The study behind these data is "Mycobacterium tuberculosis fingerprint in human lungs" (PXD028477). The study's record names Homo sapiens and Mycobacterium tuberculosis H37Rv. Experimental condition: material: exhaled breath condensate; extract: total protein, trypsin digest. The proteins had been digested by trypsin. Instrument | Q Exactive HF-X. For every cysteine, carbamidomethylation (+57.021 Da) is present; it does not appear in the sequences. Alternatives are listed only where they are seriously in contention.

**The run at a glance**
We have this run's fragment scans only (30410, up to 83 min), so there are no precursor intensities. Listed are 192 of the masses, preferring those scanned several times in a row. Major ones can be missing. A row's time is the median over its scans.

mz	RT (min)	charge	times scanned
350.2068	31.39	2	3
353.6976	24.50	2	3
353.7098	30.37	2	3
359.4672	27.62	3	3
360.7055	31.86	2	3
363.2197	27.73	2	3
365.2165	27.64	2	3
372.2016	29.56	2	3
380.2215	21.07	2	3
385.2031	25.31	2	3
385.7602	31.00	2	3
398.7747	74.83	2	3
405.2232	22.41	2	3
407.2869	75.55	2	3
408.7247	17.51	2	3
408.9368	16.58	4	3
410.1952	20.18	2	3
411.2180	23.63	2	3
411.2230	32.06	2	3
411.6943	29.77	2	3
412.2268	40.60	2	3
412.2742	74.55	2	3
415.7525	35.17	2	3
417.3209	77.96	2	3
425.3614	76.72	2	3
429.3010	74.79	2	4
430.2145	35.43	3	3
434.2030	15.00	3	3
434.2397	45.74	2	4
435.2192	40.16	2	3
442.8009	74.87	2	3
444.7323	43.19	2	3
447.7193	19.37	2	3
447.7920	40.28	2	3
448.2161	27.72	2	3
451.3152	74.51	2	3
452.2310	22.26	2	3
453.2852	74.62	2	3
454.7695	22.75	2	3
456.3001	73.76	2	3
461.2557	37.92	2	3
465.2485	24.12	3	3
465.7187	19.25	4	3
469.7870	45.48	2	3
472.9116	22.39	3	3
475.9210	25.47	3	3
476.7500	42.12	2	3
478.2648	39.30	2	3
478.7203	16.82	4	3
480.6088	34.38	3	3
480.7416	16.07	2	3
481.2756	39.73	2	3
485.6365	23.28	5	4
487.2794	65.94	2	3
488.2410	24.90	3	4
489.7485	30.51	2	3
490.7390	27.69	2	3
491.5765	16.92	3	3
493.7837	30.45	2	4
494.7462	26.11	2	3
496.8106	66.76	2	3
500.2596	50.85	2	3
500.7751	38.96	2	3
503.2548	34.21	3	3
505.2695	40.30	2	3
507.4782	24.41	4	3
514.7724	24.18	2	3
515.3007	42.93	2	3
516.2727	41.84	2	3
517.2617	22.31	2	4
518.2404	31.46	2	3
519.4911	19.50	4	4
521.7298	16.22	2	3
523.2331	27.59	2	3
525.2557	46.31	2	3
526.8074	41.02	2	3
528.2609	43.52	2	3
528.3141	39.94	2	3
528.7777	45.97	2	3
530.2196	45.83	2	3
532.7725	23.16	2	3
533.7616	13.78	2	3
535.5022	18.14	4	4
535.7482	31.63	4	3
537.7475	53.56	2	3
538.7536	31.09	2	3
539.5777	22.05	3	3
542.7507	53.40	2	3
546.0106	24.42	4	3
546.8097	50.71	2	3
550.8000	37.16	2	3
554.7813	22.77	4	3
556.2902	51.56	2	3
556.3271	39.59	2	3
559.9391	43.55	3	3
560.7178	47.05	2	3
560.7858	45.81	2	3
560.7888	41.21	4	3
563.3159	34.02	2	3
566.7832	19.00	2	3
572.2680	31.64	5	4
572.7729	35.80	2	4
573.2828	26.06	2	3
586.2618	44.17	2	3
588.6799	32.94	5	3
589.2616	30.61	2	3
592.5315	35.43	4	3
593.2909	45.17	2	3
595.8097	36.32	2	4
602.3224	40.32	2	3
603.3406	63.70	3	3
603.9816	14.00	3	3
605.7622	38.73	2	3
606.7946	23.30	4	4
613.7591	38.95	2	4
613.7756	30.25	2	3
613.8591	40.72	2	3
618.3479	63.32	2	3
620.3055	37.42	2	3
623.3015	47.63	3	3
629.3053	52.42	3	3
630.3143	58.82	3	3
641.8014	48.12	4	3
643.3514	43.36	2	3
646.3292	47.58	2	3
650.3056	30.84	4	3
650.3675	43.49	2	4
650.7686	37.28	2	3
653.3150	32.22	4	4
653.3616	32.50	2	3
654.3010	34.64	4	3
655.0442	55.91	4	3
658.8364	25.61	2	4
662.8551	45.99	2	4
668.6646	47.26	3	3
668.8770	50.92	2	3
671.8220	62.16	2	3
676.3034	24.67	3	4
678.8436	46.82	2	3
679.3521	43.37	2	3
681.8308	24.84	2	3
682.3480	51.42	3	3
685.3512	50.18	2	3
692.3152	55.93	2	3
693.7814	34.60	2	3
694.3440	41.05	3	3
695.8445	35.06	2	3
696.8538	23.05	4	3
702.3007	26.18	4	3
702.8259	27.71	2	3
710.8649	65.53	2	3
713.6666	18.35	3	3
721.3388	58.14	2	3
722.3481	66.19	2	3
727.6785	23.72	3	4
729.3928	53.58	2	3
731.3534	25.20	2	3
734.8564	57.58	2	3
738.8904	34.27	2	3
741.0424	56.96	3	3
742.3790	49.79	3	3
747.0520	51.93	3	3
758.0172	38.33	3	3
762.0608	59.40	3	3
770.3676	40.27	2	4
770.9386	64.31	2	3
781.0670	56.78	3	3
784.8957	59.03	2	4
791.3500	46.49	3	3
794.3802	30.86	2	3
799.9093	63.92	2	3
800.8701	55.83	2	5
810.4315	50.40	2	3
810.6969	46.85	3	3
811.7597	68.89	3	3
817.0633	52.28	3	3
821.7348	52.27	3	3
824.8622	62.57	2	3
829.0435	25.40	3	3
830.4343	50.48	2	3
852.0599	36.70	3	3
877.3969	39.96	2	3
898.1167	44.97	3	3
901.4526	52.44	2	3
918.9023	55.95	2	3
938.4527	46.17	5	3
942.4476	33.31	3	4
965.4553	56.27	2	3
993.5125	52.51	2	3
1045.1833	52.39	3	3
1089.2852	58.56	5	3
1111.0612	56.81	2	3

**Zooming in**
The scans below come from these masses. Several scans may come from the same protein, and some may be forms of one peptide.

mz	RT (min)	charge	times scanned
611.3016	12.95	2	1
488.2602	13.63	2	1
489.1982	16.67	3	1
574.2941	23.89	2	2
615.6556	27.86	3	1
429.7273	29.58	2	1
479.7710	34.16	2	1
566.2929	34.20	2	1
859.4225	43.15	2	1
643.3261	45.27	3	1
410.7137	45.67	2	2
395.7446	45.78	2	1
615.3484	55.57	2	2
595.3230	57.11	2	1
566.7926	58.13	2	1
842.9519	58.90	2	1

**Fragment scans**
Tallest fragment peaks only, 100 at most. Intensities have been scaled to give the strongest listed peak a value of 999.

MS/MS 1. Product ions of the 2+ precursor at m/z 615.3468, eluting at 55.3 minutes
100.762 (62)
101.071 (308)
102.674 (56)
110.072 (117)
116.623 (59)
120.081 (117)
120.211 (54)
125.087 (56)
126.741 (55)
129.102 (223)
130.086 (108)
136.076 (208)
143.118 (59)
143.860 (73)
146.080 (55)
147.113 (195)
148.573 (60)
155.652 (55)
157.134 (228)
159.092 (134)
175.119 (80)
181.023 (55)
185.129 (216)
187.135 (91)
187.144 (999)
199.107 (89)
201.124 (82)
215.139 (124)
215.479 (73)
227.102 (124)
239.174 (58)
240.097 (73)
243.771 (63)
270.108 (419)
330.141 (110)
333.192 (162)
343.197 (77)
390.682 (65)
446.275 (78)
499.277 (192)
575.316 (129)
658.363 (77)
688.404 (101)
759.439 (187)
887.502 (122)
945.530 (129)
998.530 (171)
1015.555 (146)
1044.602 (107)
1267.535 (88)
Assignments: 147.113 is y1 | 333.192 is y2 | 446.275 is y3 | 575.316 is y4 | 688.404 is y5 | 759.439 is y6 | 887.502 is y7 | 1015.555 is y8 | 215.139 is b2 | 343.197 is b3 | 129.102 is y1-H2O | 130.086 is y1-NH3 | 998.530 is y8-NH3 | 499.277 is y8-H2O²⁺ | 187.144 is a2 | 157.134 is int AI-CO | 185.129 is int AI | 101.071 is imm(Q) | 159.092 is imm(W)
Proposed sequence: TIQQAIELWK (99%)

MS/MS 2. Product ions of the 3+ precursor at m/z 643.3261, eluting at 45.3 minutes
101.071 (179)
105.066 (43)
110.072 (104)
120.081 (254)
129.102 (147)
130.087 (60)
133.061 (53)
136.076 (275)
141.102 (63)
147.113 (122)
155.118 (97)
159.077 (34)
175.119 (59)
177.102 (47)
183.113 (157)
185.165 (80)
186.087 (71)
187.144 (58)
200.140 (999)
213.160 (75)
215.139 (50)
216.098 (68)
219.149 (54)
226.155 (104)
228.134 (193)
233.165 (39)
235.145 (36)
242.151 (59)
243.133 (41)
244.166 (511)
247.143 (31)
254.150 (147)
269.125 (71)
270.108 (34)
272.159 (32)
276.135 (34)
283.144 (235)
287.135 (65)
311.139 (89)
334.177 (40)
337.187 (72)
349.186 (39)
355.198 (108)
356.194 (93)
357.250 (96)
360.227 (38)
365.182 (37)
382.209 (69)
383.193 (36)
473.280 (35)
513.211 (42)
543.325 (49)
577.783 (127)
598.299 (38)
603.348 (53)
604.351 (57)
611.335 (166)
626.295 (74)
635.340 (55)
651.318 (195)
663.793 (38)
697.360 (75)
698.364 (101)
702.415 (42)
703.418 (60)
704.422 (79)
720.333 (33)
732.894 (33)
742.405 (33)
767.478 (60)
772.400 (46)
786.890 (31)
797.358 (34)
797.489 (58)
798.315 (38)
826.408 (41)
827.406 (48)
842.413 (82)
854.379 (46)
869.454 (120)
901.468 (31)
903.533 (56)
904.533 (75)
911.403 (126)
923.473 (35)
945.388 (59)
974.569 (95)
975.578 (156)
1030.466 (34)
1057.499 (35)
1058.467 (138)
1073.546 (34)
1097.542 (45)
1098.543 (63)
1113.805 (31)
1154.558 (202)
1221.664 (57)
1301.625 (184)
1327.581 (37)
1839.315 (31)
Assignments: 147.113 is y1 | 244.166 is y2 | 357.250 is y3 | 635.340 is y5 | 772.400 is y6 | 869.454 is y7 | 1097.542 is y10 | 1154.558 is y11 | 577.783 is y11²⁺ | 1301.625 is y12 | 651.318 is y12²⁺ | 786.890 is y15²⁺ | 228.134 is b2 | 356.194 is b3 | 129.102 is y1-H2O | 130.087 is y1-NH3 | 226.155 is y2-H2O | 842.413 is y16-NH3²⁺ | 720.333 is b14-NH3²⁺ | 200.140 is a2 | 159.077 is int GT | 186.087 is int QG | 187.144 is int TI-CO | 215.139 is int TI | 242.151 is int IQ | 254.150 is int GTI-H2O | 269.125 is int GNP | 272.159 is int GTI | 287.135 is int QGT | 513.211 is int PHYD | 626.295 is int PHYDI | 101.071 is imm(Q) | 110.072 is imm(H) | 120.081 is imm(F) | 136.076 is imm(Y)
Proposed sequence: NIQGTIFGGGNPHYDIPK (99%)

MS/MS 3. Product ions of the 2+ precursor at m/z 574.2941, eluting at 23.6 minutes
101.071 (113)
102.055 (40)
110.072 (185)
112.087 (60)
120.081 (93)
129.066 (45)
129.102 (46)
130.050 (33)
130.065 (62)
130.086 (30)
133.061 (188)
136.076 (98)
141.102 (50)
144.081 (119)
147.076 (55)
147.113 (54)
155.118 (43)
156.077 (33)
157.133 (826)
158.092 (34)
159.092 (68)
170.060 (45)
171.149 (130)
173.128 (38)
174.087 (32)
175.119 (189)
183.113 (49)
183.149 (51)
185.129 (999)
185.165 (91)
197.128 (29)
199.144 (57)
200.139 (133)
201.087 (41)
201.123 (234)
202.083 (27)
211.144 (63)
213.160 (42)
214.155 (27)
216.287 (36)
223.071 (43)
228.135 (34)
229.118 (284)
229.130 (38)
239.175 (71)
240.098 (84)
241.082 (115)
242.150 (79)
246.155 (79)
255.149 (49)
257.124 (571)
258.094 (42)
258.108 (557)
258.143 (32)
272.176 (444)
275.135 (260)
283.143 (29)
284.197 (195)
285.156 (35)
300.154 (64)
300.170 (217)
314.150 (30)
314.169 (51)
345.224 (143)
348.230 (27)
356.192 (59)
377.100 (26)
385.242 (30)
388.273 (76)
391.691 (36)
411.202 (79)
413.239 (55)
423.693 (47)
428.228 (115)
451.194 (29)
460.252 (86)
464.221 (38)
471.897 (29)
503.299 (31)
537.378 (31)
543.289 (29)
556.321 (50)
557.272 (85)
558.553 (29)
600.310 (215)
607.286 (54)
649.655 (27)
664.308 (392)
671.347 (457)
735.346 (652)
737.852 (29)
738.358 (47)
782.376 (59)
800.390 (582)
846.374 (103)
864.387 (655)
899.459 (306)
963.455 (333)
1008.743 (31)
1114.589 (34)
Assignments: 175.119 is y1 | 246.155 is y2 | 345.224 is y3 | 460.252 is y4 | 607.286 is y5 | 664.308 is y6 | 735.346 is y7 | 864.387 is y8 | 963.455 is y9 | 185.129 is b2 | 284.197 is b3 | 413.239 is b4 | 158.092 is y1-NH3 | 229.130 is y2-NH3 | 543.289 is y5-CH4SO | 600.310 is y6-CH4SO | 671.347 is y7-CH4SO | 800.390 is y8-CH4SO | 846.374 is y8-H2O | 423.693 is y8-H2O²⁺ | 899.459 is y9-CH4SO | 157.133 is a2 | 385.242 is a4 | 240.098 is int EAG-H2O | 258.108 is int EAG | 300.154 is int VEA | 102.055 is imm(E) | 112.087 is imm(R-NH3)
Proposed sequence: ALVEAGM(+15.99)DVAR (99%)

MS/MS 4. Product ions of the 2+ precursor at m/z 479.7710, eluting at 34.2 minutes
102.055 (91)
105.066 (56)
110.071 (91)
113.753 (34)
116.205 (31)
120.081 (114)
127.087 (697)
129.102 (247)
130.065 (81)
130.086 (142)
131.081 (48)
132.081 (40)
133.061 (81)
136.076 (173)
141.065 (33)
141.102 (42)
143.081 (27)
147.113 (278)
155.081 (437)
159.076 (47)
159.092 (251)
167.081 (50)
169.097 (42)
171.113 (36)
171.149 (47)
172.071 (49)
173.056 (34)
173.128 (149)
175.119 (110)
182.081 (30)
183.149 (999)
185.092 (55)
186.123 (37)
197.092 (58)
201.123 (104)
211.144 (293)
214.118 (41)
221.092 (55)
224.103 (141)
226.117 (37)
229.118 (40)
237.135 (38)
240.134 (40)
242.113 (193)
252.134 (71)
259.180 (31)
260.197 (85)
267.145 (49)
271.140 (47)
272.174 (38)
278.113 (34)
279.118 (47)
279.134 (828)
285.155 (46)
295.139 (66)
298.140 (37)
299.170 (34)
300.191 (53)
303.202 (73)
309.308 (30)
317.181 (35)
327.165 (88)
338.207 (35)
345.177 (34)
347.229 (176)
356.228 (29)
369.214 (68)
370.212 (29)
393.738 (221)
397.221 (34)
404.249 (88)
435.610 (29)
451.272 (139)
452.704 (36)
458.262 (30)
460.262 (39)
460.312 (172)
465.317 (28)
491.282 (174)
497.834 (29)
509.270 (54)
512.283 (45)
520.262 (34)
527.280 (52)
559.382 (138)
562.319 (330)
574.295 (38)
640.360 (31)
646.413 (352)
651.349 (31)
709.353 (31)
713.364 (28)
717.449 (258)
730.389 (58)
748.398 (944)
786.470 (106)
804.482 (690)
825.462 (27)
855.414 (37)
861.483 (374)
Assignments: 147.113 is y1 | 303.202 is y3 | 404.249 is y4 | 491.282 is y5 | 562.319 is y6 | 748.398 is y7 | 861.483 is y8 | 211.144 is b2 | 397.221 is b3 | 713.364 is b7 | 129.102 is y1-H2O | 130.086 is y1-NH3 | 730.389 is y7-H2O | 183.149 is a2 | 345.177 is int STGV | 159.092 is imm(W)
Proposed sequence: PLWASTGVK (99%)

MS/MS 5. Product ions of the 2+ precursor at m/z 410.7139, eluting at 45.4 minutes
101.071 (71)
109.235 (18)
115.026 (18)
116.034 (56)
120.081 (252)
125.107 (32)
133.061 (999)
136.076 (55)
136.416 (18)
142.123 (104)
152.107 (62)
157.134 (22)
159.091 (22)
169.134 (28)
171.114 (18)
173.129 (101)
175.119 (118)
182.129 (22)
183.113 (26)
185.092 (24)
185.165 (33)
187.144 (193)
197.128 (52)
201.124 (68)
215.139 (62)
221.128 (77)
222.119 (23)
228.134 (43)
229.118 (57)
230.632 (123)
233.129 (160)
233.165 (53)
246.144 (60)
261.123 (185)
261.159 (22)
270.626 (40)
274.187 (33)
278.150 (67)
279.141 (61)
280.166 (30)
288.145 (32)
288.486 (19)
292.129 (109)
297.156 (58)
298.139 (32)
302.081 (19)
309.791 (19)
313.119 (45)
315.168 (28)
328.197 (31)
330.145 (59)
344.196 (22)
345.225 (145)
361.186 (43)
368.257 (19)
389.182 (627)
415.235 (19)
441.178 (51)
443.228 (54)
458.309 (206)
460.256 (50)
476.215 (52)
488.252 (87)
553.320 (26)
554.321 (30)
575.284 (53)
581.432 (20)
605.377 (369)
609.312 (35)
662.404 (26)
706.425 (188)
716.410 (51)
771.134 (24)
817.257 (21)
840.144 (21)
Assignments: nothing assigned
Proposed sequence: no reliable match

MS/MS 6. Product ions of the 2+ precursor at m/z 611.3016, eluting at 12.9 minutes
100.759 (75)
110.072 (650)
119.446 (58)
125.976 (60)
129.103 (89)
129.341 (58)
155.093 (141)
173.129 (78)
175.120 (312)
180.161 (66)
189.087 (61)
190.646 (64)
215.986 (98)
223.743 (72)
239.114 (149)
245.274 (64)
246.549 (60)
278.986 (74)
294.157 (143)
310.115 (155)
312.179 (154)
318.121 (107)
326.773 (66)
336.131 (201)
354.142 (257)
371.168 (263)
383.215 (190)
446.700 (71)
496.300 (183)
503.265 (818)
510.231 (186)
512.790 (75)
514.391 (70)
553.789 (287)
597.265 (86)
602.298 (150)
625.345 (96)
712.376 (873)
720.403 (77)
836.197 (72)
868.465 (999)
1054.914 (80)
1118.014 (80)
Assignments: 175.120 is y1 | 312.179 is y2 | 383.215 is y3 | 496.300 is y4 | 625.345 is y5 | 712.376 is y6 | 868.465 is y7 | 503.265 is y8²⁺ | 553.789 is y9²⁺ | 354.142 is b3 | 510.231 is b4 | 597.265 is b5 | 336.131 is b3-H2O | 189.087 is a2 | 602.298 is precursor-H2O²⁺ | 239.114 is int TH | 294.157 is int HK(+27.99) | 110.072 is imm(H)
Proposed sequence: DTHK(+27.99)SEIAHR (90%)

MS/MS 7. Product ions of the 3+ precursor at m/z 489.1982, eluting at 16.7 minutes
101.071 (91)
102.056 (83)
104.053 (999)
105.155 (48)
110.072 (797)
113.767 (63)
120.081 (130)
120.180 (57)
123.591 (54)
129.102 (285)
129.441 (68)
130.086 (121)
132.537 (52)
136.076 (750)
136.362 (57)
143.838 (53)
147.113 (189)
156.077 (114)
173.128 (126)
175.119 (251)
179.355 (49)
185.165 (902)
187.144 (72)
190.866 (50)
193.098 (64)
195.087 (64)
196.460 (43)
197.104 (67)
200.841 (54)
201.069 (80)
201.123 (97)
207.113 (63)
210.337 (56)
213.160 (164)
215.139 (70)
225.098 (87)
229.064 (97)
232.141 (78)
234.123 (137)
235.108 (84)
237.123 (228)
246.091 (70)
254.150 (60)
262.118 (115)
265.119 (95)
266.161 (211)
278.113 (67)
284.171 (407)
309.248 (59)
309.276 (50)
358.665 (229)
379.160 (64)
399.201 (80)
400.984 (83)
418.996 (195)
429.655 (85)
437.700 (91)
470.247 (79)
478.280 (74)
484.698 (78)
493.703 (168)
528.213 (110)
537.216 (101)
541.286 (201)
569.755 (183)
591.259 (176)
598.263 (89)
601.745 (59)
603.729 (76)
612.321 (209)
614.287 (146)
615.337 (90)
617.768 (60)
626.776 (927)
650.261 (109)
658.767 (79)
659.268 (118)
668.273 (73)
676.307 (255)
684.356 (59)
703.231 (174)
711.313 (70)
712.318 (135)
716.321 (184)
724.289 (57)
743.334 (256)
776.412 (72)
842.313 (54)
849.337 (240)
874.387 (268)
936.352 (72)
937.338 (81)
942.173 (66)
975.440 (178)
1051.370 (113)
Assignments: 147.113 is y1 | 284.171 is y2 | 399.201 is y3 | 849.337 is y7 | 493.703 is y8²⁺ | 537.216 is y9²⁺ | 246.091 is b2 | 129.102 is y1-H2O | 130.086 is y1-NH3 | 266.161 is y2-H2O | 484.698 is y8-H2O²⁺ | 528.213 is y9-H2O²⁺ | 601.745 is y10-H2O²⁺ | 658.767 is y11-H2O²⁺ | 229.064 is b2-NH3 | 104.053 is imm(M) | 110.072 is imm(H) | 120.081 is imm(F) | 136.076 is imm(Y) | 659.268 is y11-H2O²⁺ isotope
Proposed sequence: MNFSHGDYDDHK (99%)
Another precursor seems to contribute: RVDQDELAAASHR/3 at m/z 489.91, with 175.119 is y1 | 470.247 is y4 | 541.286 is y5 | 612.321 is y6 | 614.287 is b5 | 743.334 is b6

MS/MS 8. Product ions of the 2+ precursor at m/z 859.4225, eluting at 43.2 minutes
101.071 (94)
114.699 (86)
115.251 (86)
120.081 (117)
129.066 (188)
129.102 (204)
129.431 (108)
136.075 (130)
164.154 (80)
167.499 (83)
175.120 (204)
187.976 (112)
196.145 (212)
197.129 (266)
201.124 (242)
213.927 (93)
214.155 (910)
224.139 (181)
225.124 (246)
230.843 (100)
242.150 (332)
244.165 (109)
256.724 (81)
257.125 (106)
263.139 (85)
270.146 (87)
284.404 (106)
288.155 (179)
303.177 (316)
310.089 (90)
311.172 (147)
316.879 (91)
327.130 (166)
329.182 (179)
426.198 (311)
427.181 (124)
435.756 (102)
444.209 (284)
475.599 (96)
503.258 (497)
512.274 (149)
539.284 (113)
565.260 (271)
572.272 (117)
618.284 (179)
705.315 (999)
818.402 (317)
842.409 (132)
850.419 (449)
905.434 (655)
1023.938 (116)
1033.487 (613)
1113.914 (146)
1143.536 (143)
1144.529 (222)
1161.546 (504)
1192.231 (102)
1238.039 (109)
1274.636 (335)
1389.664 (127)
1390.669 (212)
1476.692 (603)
Assignments: 175.120 is y1 | 303.177 is y2 | 503.258 is y4 | 618.284 is y5 | 705.315 is y6 | 818.402 is y7 | 905.434 is y8 | 1033.487 is y9 | 1161.546 is y10 | 1274.636 is y11 | 1389.664 is y12 | 1476.692 is y13 | 242.150 is b2 | 329.182 is b3 | 444.209 is b4 | 1143.536 is y10-H2O | 1144.529 is y10-NH3 | 572.272 is y10-H2O²⁺ | 224.139 is b2-H2O | 225.124 is b2-NH3 | 311.172 is b3-H2O | 426.198 is b4-H2O | 427.181 is b4-NH3 | 539.284 is b5-H2O | 101.071 is a1 | 214.155 is a2 | 850.419 is precursor-H2O²⁺ | 201.124 is int IS | 257.125 is int QQ | 270.146 is int SIS-H2O | 288.155 is int SIS | 1390.669 is y12 isotope
Proposed sequence: QISN(+0.98)LQQSISDAEQR (99%)

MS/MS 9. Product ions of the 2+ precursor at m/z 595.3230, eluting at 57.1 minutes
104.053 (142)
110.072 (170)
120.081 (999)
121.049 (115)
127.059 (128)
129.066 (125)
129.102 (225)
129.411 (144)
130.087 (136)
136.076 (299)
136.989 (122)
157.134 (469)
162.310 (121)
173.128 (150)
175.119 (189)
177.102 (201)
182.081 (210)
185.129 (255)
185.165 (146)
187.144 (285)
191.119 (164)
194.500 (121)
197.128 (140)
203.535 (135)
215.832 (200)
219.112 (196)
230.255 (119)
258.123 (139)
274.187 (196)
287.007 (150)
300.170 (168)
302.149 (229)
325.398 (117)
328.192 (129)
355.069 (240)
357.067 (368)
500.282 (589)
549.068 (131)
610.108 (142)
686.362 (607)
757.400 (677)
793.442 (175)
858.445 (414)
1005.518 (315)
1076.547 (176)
Assignments: 175.119 is y1 | 274.187 is y2 | 500.282 is y4 | 686.362 is y5 | 757.400 is y6 | 858.445 is y7 | 1005.518 is y8 | 1076.547 is y9 | 185.129 is b2 | 157.134 is a2 | 191.119 is int AF-CO | 219.112 is int AF | 258.123 is int AW | 120.081 is imm(F)
Proposed sequence: LAFTAWPEVR (99%)

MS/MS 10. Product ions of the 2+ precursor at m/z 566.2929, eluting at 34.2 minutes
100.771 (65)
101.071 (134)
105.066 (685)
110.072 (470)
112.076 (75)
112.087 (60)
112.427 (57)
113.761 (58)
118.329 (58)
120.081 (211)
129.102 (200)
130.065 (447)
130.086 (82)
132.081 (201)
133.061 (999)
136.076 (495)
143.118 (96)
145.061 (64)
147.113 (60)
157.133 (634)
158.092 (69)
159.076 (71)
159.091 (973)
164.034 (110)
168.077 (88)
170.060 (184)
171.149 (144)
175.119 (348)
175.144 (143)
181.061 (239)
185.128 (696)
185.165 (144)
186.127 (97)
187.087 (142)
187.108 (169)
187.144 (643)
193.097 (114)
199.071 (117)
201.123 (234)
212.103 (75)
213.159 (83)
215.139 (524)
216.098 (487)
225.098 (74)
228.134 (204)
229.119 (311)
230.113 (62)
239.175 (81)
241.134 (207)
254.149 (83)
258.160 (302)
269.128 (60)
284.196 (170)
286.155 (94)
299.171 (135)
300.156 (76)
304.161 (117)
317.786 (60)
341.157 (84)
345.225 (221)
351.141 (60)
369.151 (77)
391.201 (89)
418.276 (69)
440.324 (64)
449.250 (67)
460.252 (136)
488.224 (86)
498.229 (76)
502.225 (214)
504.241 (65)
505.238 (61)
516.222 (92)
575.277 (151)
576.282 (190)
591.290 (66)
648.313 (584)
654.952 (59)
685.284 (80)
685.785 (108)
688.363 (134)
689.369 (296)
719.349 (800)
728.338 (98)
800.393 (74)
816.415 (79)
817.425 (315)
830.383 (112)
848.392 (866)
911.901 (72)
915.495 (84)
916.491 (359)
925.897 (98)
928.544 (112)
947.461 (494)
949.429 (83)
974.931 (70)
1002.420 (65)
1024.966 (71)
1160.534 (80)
Compared with scan 3, the neutral mass is about 16.00 Da lighter. Recurring here: that scan's b2, b3, y1, y3 and y4. Moved by the same mass: scan 3's y5 to 591.290, y6 to 648.313, y7 to 719.349, y8 to 848.392, y9 to 947.461.
Assignments: 175.119 is y1 | 345.225 is y3 | 460.252 is y4 | 591.290 is y5 | 648.313 is y6 | 719.349 is y7 | 848.392 is y8 | 947.461 is y9 | 185.128 is b2 | 284.196 is b3 | 158.092 is y1-NH3 | 830.383 is y8-H2O | 157.133 is a2 | 300.156 is int VEA | 112.087 is imm(R-NH3)
Proposed sequence: ALVEAGMDVAR (99%)

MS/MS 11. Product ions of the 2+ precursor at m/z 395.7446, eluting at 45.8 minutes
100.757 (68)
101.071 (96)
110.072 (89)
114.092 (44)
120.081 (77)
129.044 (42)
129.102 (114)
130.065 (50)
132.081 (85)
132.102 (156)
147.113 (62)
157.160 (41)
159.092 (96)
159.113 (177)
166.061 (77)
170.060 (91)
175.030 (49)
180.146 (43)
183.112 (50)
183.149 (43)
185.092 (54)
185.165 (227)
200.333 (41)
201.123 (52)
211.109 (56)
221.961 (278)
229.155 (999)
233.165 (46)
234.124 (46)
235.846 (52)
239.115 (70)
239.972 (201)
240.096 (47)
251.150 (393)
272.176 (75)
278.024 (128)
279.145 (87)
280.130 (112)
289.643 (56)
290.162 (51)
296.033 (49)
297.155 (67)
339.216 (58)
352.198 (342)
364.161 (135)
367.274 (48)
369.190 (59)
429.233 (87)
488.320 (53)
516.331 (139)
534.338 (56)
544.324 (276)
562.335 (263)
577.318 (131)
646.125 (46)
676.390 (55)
Assignments: 132.102 is y1 | 229.155 is y2 | 251.150 is b2 | 352.198 is b3 | 562.335 is b5 | 114.092 is y1-H2O | 544.324 is b5-H2O | 534.338 is a5 | 110.072 is imm(H)
Proposed sequence: LHTPLPL (85%); else something else (15%)

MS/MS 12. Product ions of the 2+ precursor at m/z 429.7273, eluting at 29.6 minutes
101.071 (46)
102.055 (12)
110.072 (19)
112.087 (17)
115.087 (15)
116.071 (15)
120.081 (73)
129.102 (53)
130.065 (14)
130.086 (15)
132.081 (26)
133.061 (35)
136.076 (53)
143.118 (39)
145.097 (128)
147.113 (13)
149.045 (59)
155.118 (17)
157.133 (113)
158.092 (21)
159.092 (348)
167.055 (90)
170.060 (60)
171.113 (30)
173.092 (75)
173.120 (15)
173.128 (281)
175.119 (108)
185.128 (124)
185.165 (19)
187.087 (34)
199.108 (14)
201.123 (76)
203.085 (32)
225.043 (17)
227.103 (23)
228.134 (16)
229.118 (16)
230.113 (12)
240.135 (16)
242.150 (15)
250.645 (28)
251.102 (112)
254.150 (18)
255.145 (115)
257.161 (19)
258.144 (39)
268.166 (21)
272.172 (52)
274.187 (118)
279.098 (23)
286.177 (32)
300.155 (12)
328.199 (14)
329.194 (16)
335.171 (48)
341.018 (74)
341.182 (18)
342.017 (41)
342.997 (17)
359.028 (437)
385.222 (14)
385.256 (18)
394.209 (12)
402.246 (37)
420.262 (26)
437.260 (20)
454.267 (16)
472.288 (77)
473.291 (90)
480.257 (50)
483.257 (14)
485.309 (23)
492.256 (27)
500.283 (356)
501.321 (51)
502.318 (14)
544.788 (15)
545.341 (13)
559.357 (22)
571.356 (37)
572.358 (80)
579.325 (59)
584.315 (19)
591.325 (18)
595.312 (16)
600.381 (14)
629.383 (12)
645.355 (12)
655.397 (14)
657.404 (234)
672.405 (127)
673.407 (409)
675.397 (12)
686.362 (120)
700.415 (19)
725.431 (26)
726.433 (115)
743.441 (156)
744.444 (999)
Against scan 9, this peptide measures about 331.19 Da lighter. Recurring here: scan 9's y1, y2, y4 and y5.
Assignments: 175.119 is y1 | 274.187 is y2 | 500.283 is y4 | 250.645 is y4²⁺ | 686.362 is y5 | 173.092 is b2 | 158.092 is y1-NH3 | 257.161 is y2-NH3 | 385.222 is y3-H2O | 483.257 is y4-NH3 | 335.171 is y5-NH3²⁺ | 145.097 is a2 | 102.055 is imm(E) | 112.087 is imm(R-NH3) | 159.092 is imm(W)
Proposed sequence: TAWPEVR (85%); else something else (15%)

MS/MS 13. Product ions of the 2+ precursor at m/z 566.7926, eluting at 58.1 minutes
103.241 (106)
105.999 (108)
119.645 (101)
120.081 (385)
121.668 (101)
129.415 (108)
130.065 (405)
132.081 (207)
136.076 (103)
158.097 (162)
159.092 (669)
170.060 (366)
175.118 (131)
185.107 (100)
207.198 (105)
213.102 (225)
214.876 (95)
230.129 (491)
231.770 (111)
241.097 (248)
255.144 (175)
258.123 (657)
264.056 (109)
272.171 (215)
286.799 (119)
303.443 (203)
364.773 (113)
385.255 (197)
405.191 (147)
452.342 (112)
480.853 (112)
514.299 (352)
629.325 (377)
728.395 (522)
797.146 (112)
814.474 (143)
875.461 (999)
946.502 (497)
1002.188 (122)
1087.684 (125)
Assignments: 175.118 is y1 | 272.171 is y2 | 385.255 is y3 | 514.299 is y4 | 629.325 is y5 | 728.395 is y6 | 875.461 is y7 | 946.502 is y8 | 258.123 is b2 | 405.191 is b3 | 255.144 is y2-NH3 | 230.129 is a2 | 120.081 is imm(F) | 159.092 is imm(W)
Proposed sequence: WAFVDEIPR (99%)

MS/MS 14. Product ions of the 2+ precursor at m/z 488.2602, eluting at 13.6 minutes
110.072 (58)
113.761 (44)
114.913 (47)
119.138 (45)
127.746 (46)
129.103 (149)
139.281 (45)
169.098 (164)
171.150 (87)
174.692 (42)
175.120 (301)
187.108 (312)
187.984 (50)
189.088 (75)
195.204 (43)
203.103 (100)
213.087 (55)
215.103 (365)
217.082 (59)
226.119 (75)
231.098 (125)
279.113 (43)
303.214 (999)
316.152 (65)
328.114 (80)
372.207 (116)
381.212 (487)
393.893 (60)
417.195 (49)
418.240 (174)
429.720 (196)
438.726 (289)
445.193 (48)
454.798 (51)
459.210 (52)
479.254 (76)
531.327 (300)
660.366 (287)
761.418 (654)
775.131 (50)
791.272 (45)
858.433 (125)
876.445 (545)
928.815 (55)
Assignments: 175.120 is y1 | 303.214 is y2 | 418.240 is y3 | 531.327 is y4 | 660.366 is y5 | 761.418 is y6 | 381.212 is y6²⁺ | 876.445 is y7 | 438.726 is y7²⁺ | 215.103 is b2 | 316.152 is b3 | 445.193 is b4 | 372.207 is y6-H2O²⁺ | 858.433 is y7-H2O | 429.720 is y7-H2O²⁺ | 187.108 is a2 | 479.254 is precursor-H2O²⁺ | 189.088 is int DT-CO | 203.103 is int TE-CO | 213.087 is int TE-H2O | 217.082 is int DT | 231.098 is int TE | 459.210 is int DTEI
Proposed sequence: VDTEIDKR (99%)

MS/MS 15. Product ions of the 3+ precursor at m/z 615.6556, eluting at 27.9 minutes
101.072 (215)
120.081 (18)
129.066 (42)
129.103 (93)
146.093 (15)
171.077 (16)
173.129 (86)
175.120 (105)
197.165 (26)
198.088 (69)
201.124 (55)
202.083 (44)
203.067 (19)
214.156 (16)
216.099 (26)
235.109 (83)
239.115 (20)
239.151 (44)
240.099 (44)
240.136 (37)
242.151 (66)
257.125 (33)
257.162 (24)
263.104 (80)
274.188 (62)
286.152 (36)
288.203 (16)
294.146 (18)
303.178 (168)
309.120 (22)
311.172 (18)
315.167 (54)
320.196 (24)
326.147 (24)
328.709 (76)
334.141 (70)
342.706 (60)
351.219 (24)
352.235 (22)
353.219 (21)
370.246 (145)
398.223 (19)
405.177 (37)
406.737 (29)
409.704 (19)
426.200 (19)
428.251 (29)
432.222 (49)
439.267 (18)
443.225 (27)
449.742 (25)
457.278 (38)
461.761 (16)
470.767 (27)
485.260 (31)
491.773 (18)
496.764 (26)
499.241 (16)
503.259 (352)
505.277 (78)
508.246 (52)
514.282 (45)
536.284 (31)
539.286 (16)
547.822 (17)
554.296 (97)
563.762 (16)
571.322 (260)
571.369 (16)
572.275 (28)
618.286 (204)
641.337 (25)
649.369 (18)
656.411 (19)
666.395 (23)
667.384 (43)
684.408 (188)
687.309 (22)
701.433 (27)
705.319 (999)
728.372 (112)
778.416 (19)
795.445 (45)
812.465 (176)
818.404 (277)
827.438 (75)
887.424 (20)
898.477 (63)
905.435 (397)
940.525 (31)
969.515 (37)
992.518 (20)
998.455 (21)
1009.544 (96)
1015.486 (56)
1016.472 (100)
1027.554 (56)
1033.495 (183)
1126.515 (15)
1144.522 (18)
Against scan 8, this peptide measures about 127.11 Da heavier. Recurring here: that scan's y1, y2, y4, y5, y6, y7, y8 and y9. Shifted by that mass: that scan's b4 to 571.322 (b5 here).
Assignments: 175.120 is y1 | 303.178 is y2 | 432.222 is y3 | 503.259 is y4 | 618.286 is y5 | 705.319 is y6 | 818.404 is y7 | 409.704 is y7²⁺ | 905.435 is y8 | 1033.495 is y9 | 257.162 is b2 | 370.246 is b3 | 457.278 is b4 | 571.322 is b5 | 684.408 is b6 | 342.706 is b6²⁺ | 812.465 is b7 | 406.737 is b7²⁺ | 940.525 is b8 | 470.767 is b8²⁺ | 1027.554 is b9 | 514.282 is b9²⁺ | 286.152 is y2-NH3 | 687.309 is y6-H2O | 887.424 is y8-H2O | 1015.486 is y9-H2O | 1016.472 is y9-NH3 | 508.246 is y9-H2O²⁺ | 1144.522 is y10-NH3 | 572.275 is y10-H2O²⁺ | 239.151 is b2-H2O | 240.136 is b2-NH3 | 120.081 is b2-H2O²⁺ | 352.235 is b3-H2O | 353.219 is b3-NH3 | 439.267 is b4-H2O | 554.296 is b5-NH3 | 666.395 is b6-H2O | 667.384 is b6-NH3 | 795.445 is b7-NH3 | 398.223 is b7-NH3²⁺ | 461.761 is b8-H2O²⁺ | 1009.544 is b9-H2O | 505.277 is b9-H2O²⁺ | 656.411 is a6 | 173.129 is int IS-CO | 198.088 is int QS-H2O | 201.124 is int IS | 202.083 is int SN | 203.067 is int SD | 214.156 is int QI-CO | 216.099 is int QS | 242.151 is int QI | 257.125 is int QQ | 315.167 is int ISN | 428.251 is int ISNL | 443.225 is int QISN | 101.072 is imm(Q)
Proposed sequence: KQISNLQQSISDAEQR (99%)

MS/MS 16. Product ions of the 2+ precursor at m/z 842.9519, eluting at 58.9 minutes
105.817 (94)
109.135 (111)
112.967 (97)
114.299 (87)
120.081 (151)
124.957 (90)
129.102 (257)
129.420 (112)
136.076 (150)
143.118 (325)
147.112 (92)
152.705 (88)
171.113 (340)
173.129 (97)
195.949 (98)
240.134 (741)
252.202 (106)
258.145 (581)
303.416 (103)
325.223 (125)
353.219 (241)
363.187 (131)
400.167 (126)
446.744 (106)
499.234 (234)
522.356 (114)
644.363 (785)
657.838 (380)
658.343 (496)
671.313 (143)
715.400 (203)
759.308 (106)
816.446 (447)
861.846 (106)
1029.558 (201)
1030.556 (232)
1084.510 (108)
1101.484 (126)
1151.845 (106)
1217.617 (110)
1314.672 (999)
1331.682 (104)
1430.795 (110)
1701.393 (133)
Assignments: 147.112 is y1 | 363.187 is y3 | 644.363 is y6 | 715.400 is y7 | 816.446 is y8 | 1029.558 is y10 | 1217.617 is y12 | 1314.672 is y13 | 657.838 is y13²⁺ | 171.113 is b2 | 258.145 is b3 | 129.102 is y1-H2O | 240.134 is b3-H2O | 353.219 is b4-H2O | 143.118 is a2 | 400.167 is int PGMN | 499.234 is int PGMNV | 658.343 is y13²⁺ isotope | 1030.556 is y10 isotope
Proposed sequence: GISLPGMNVTAPALSEK (99%)

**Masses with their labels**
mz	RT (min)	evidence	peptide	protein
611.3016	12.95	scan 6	DTHK(+27.99)SEIAHR	-
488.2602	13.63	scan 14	VDTEIDKR	tal
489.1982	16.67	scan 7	MNFSHGDYDDHK	pyk
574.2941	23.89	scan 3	ALVEAGM(+15.99)DVAR	pyk
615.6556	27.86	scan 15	KQISNLQQSISDAEQR	KRT1 (or a close relative)
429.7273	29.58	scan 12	TAWPEVR	pyk
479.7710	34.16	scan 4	PLWASTGVK	tal
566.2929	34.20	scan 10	ALVEAGMDVAR	pyk
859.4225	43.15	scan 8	QISN(+0.98)LQQSISDAEQR	KRT1 (or a close relative)
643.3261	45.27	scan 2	NIQGTIFGGGNPHYDIPK	adhB
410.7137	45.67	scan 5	unknown	-
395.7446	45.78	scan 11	LHTPLPL	pyk (or a close relative)
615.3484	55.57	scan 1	TIQQAIELWK	tal
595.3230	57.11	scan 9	LAFTAWPEVR	pyk
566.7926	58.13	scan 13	WAFVDEIPR	fadD14
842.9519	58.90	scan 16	GISLPGMNVTAPALSEK	pyk

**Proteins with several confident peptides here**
- Scans 1, 4 and 14: 3 peptides of Transaldolase (tal, P9WG33). These scans cover residues 124-133, 210-217 and 268-276 of its 373 residues.
- Scans 3, 7, 9, 10, 11, 12 and 16: 6 peptides of Pyruvate kinase (pyk, P9WKE5). These scans cover residues 23-45, 156-172 and 386-402 of its 472 residues. 1 of the peptides could also come from a close relative.
- Scans 8 and 15: 2 peptides of Keratin, type II cytoskeletal 1 (KRT1, P04264, Homo sapiens). These scans cover residues 417-432 of its 644 residues.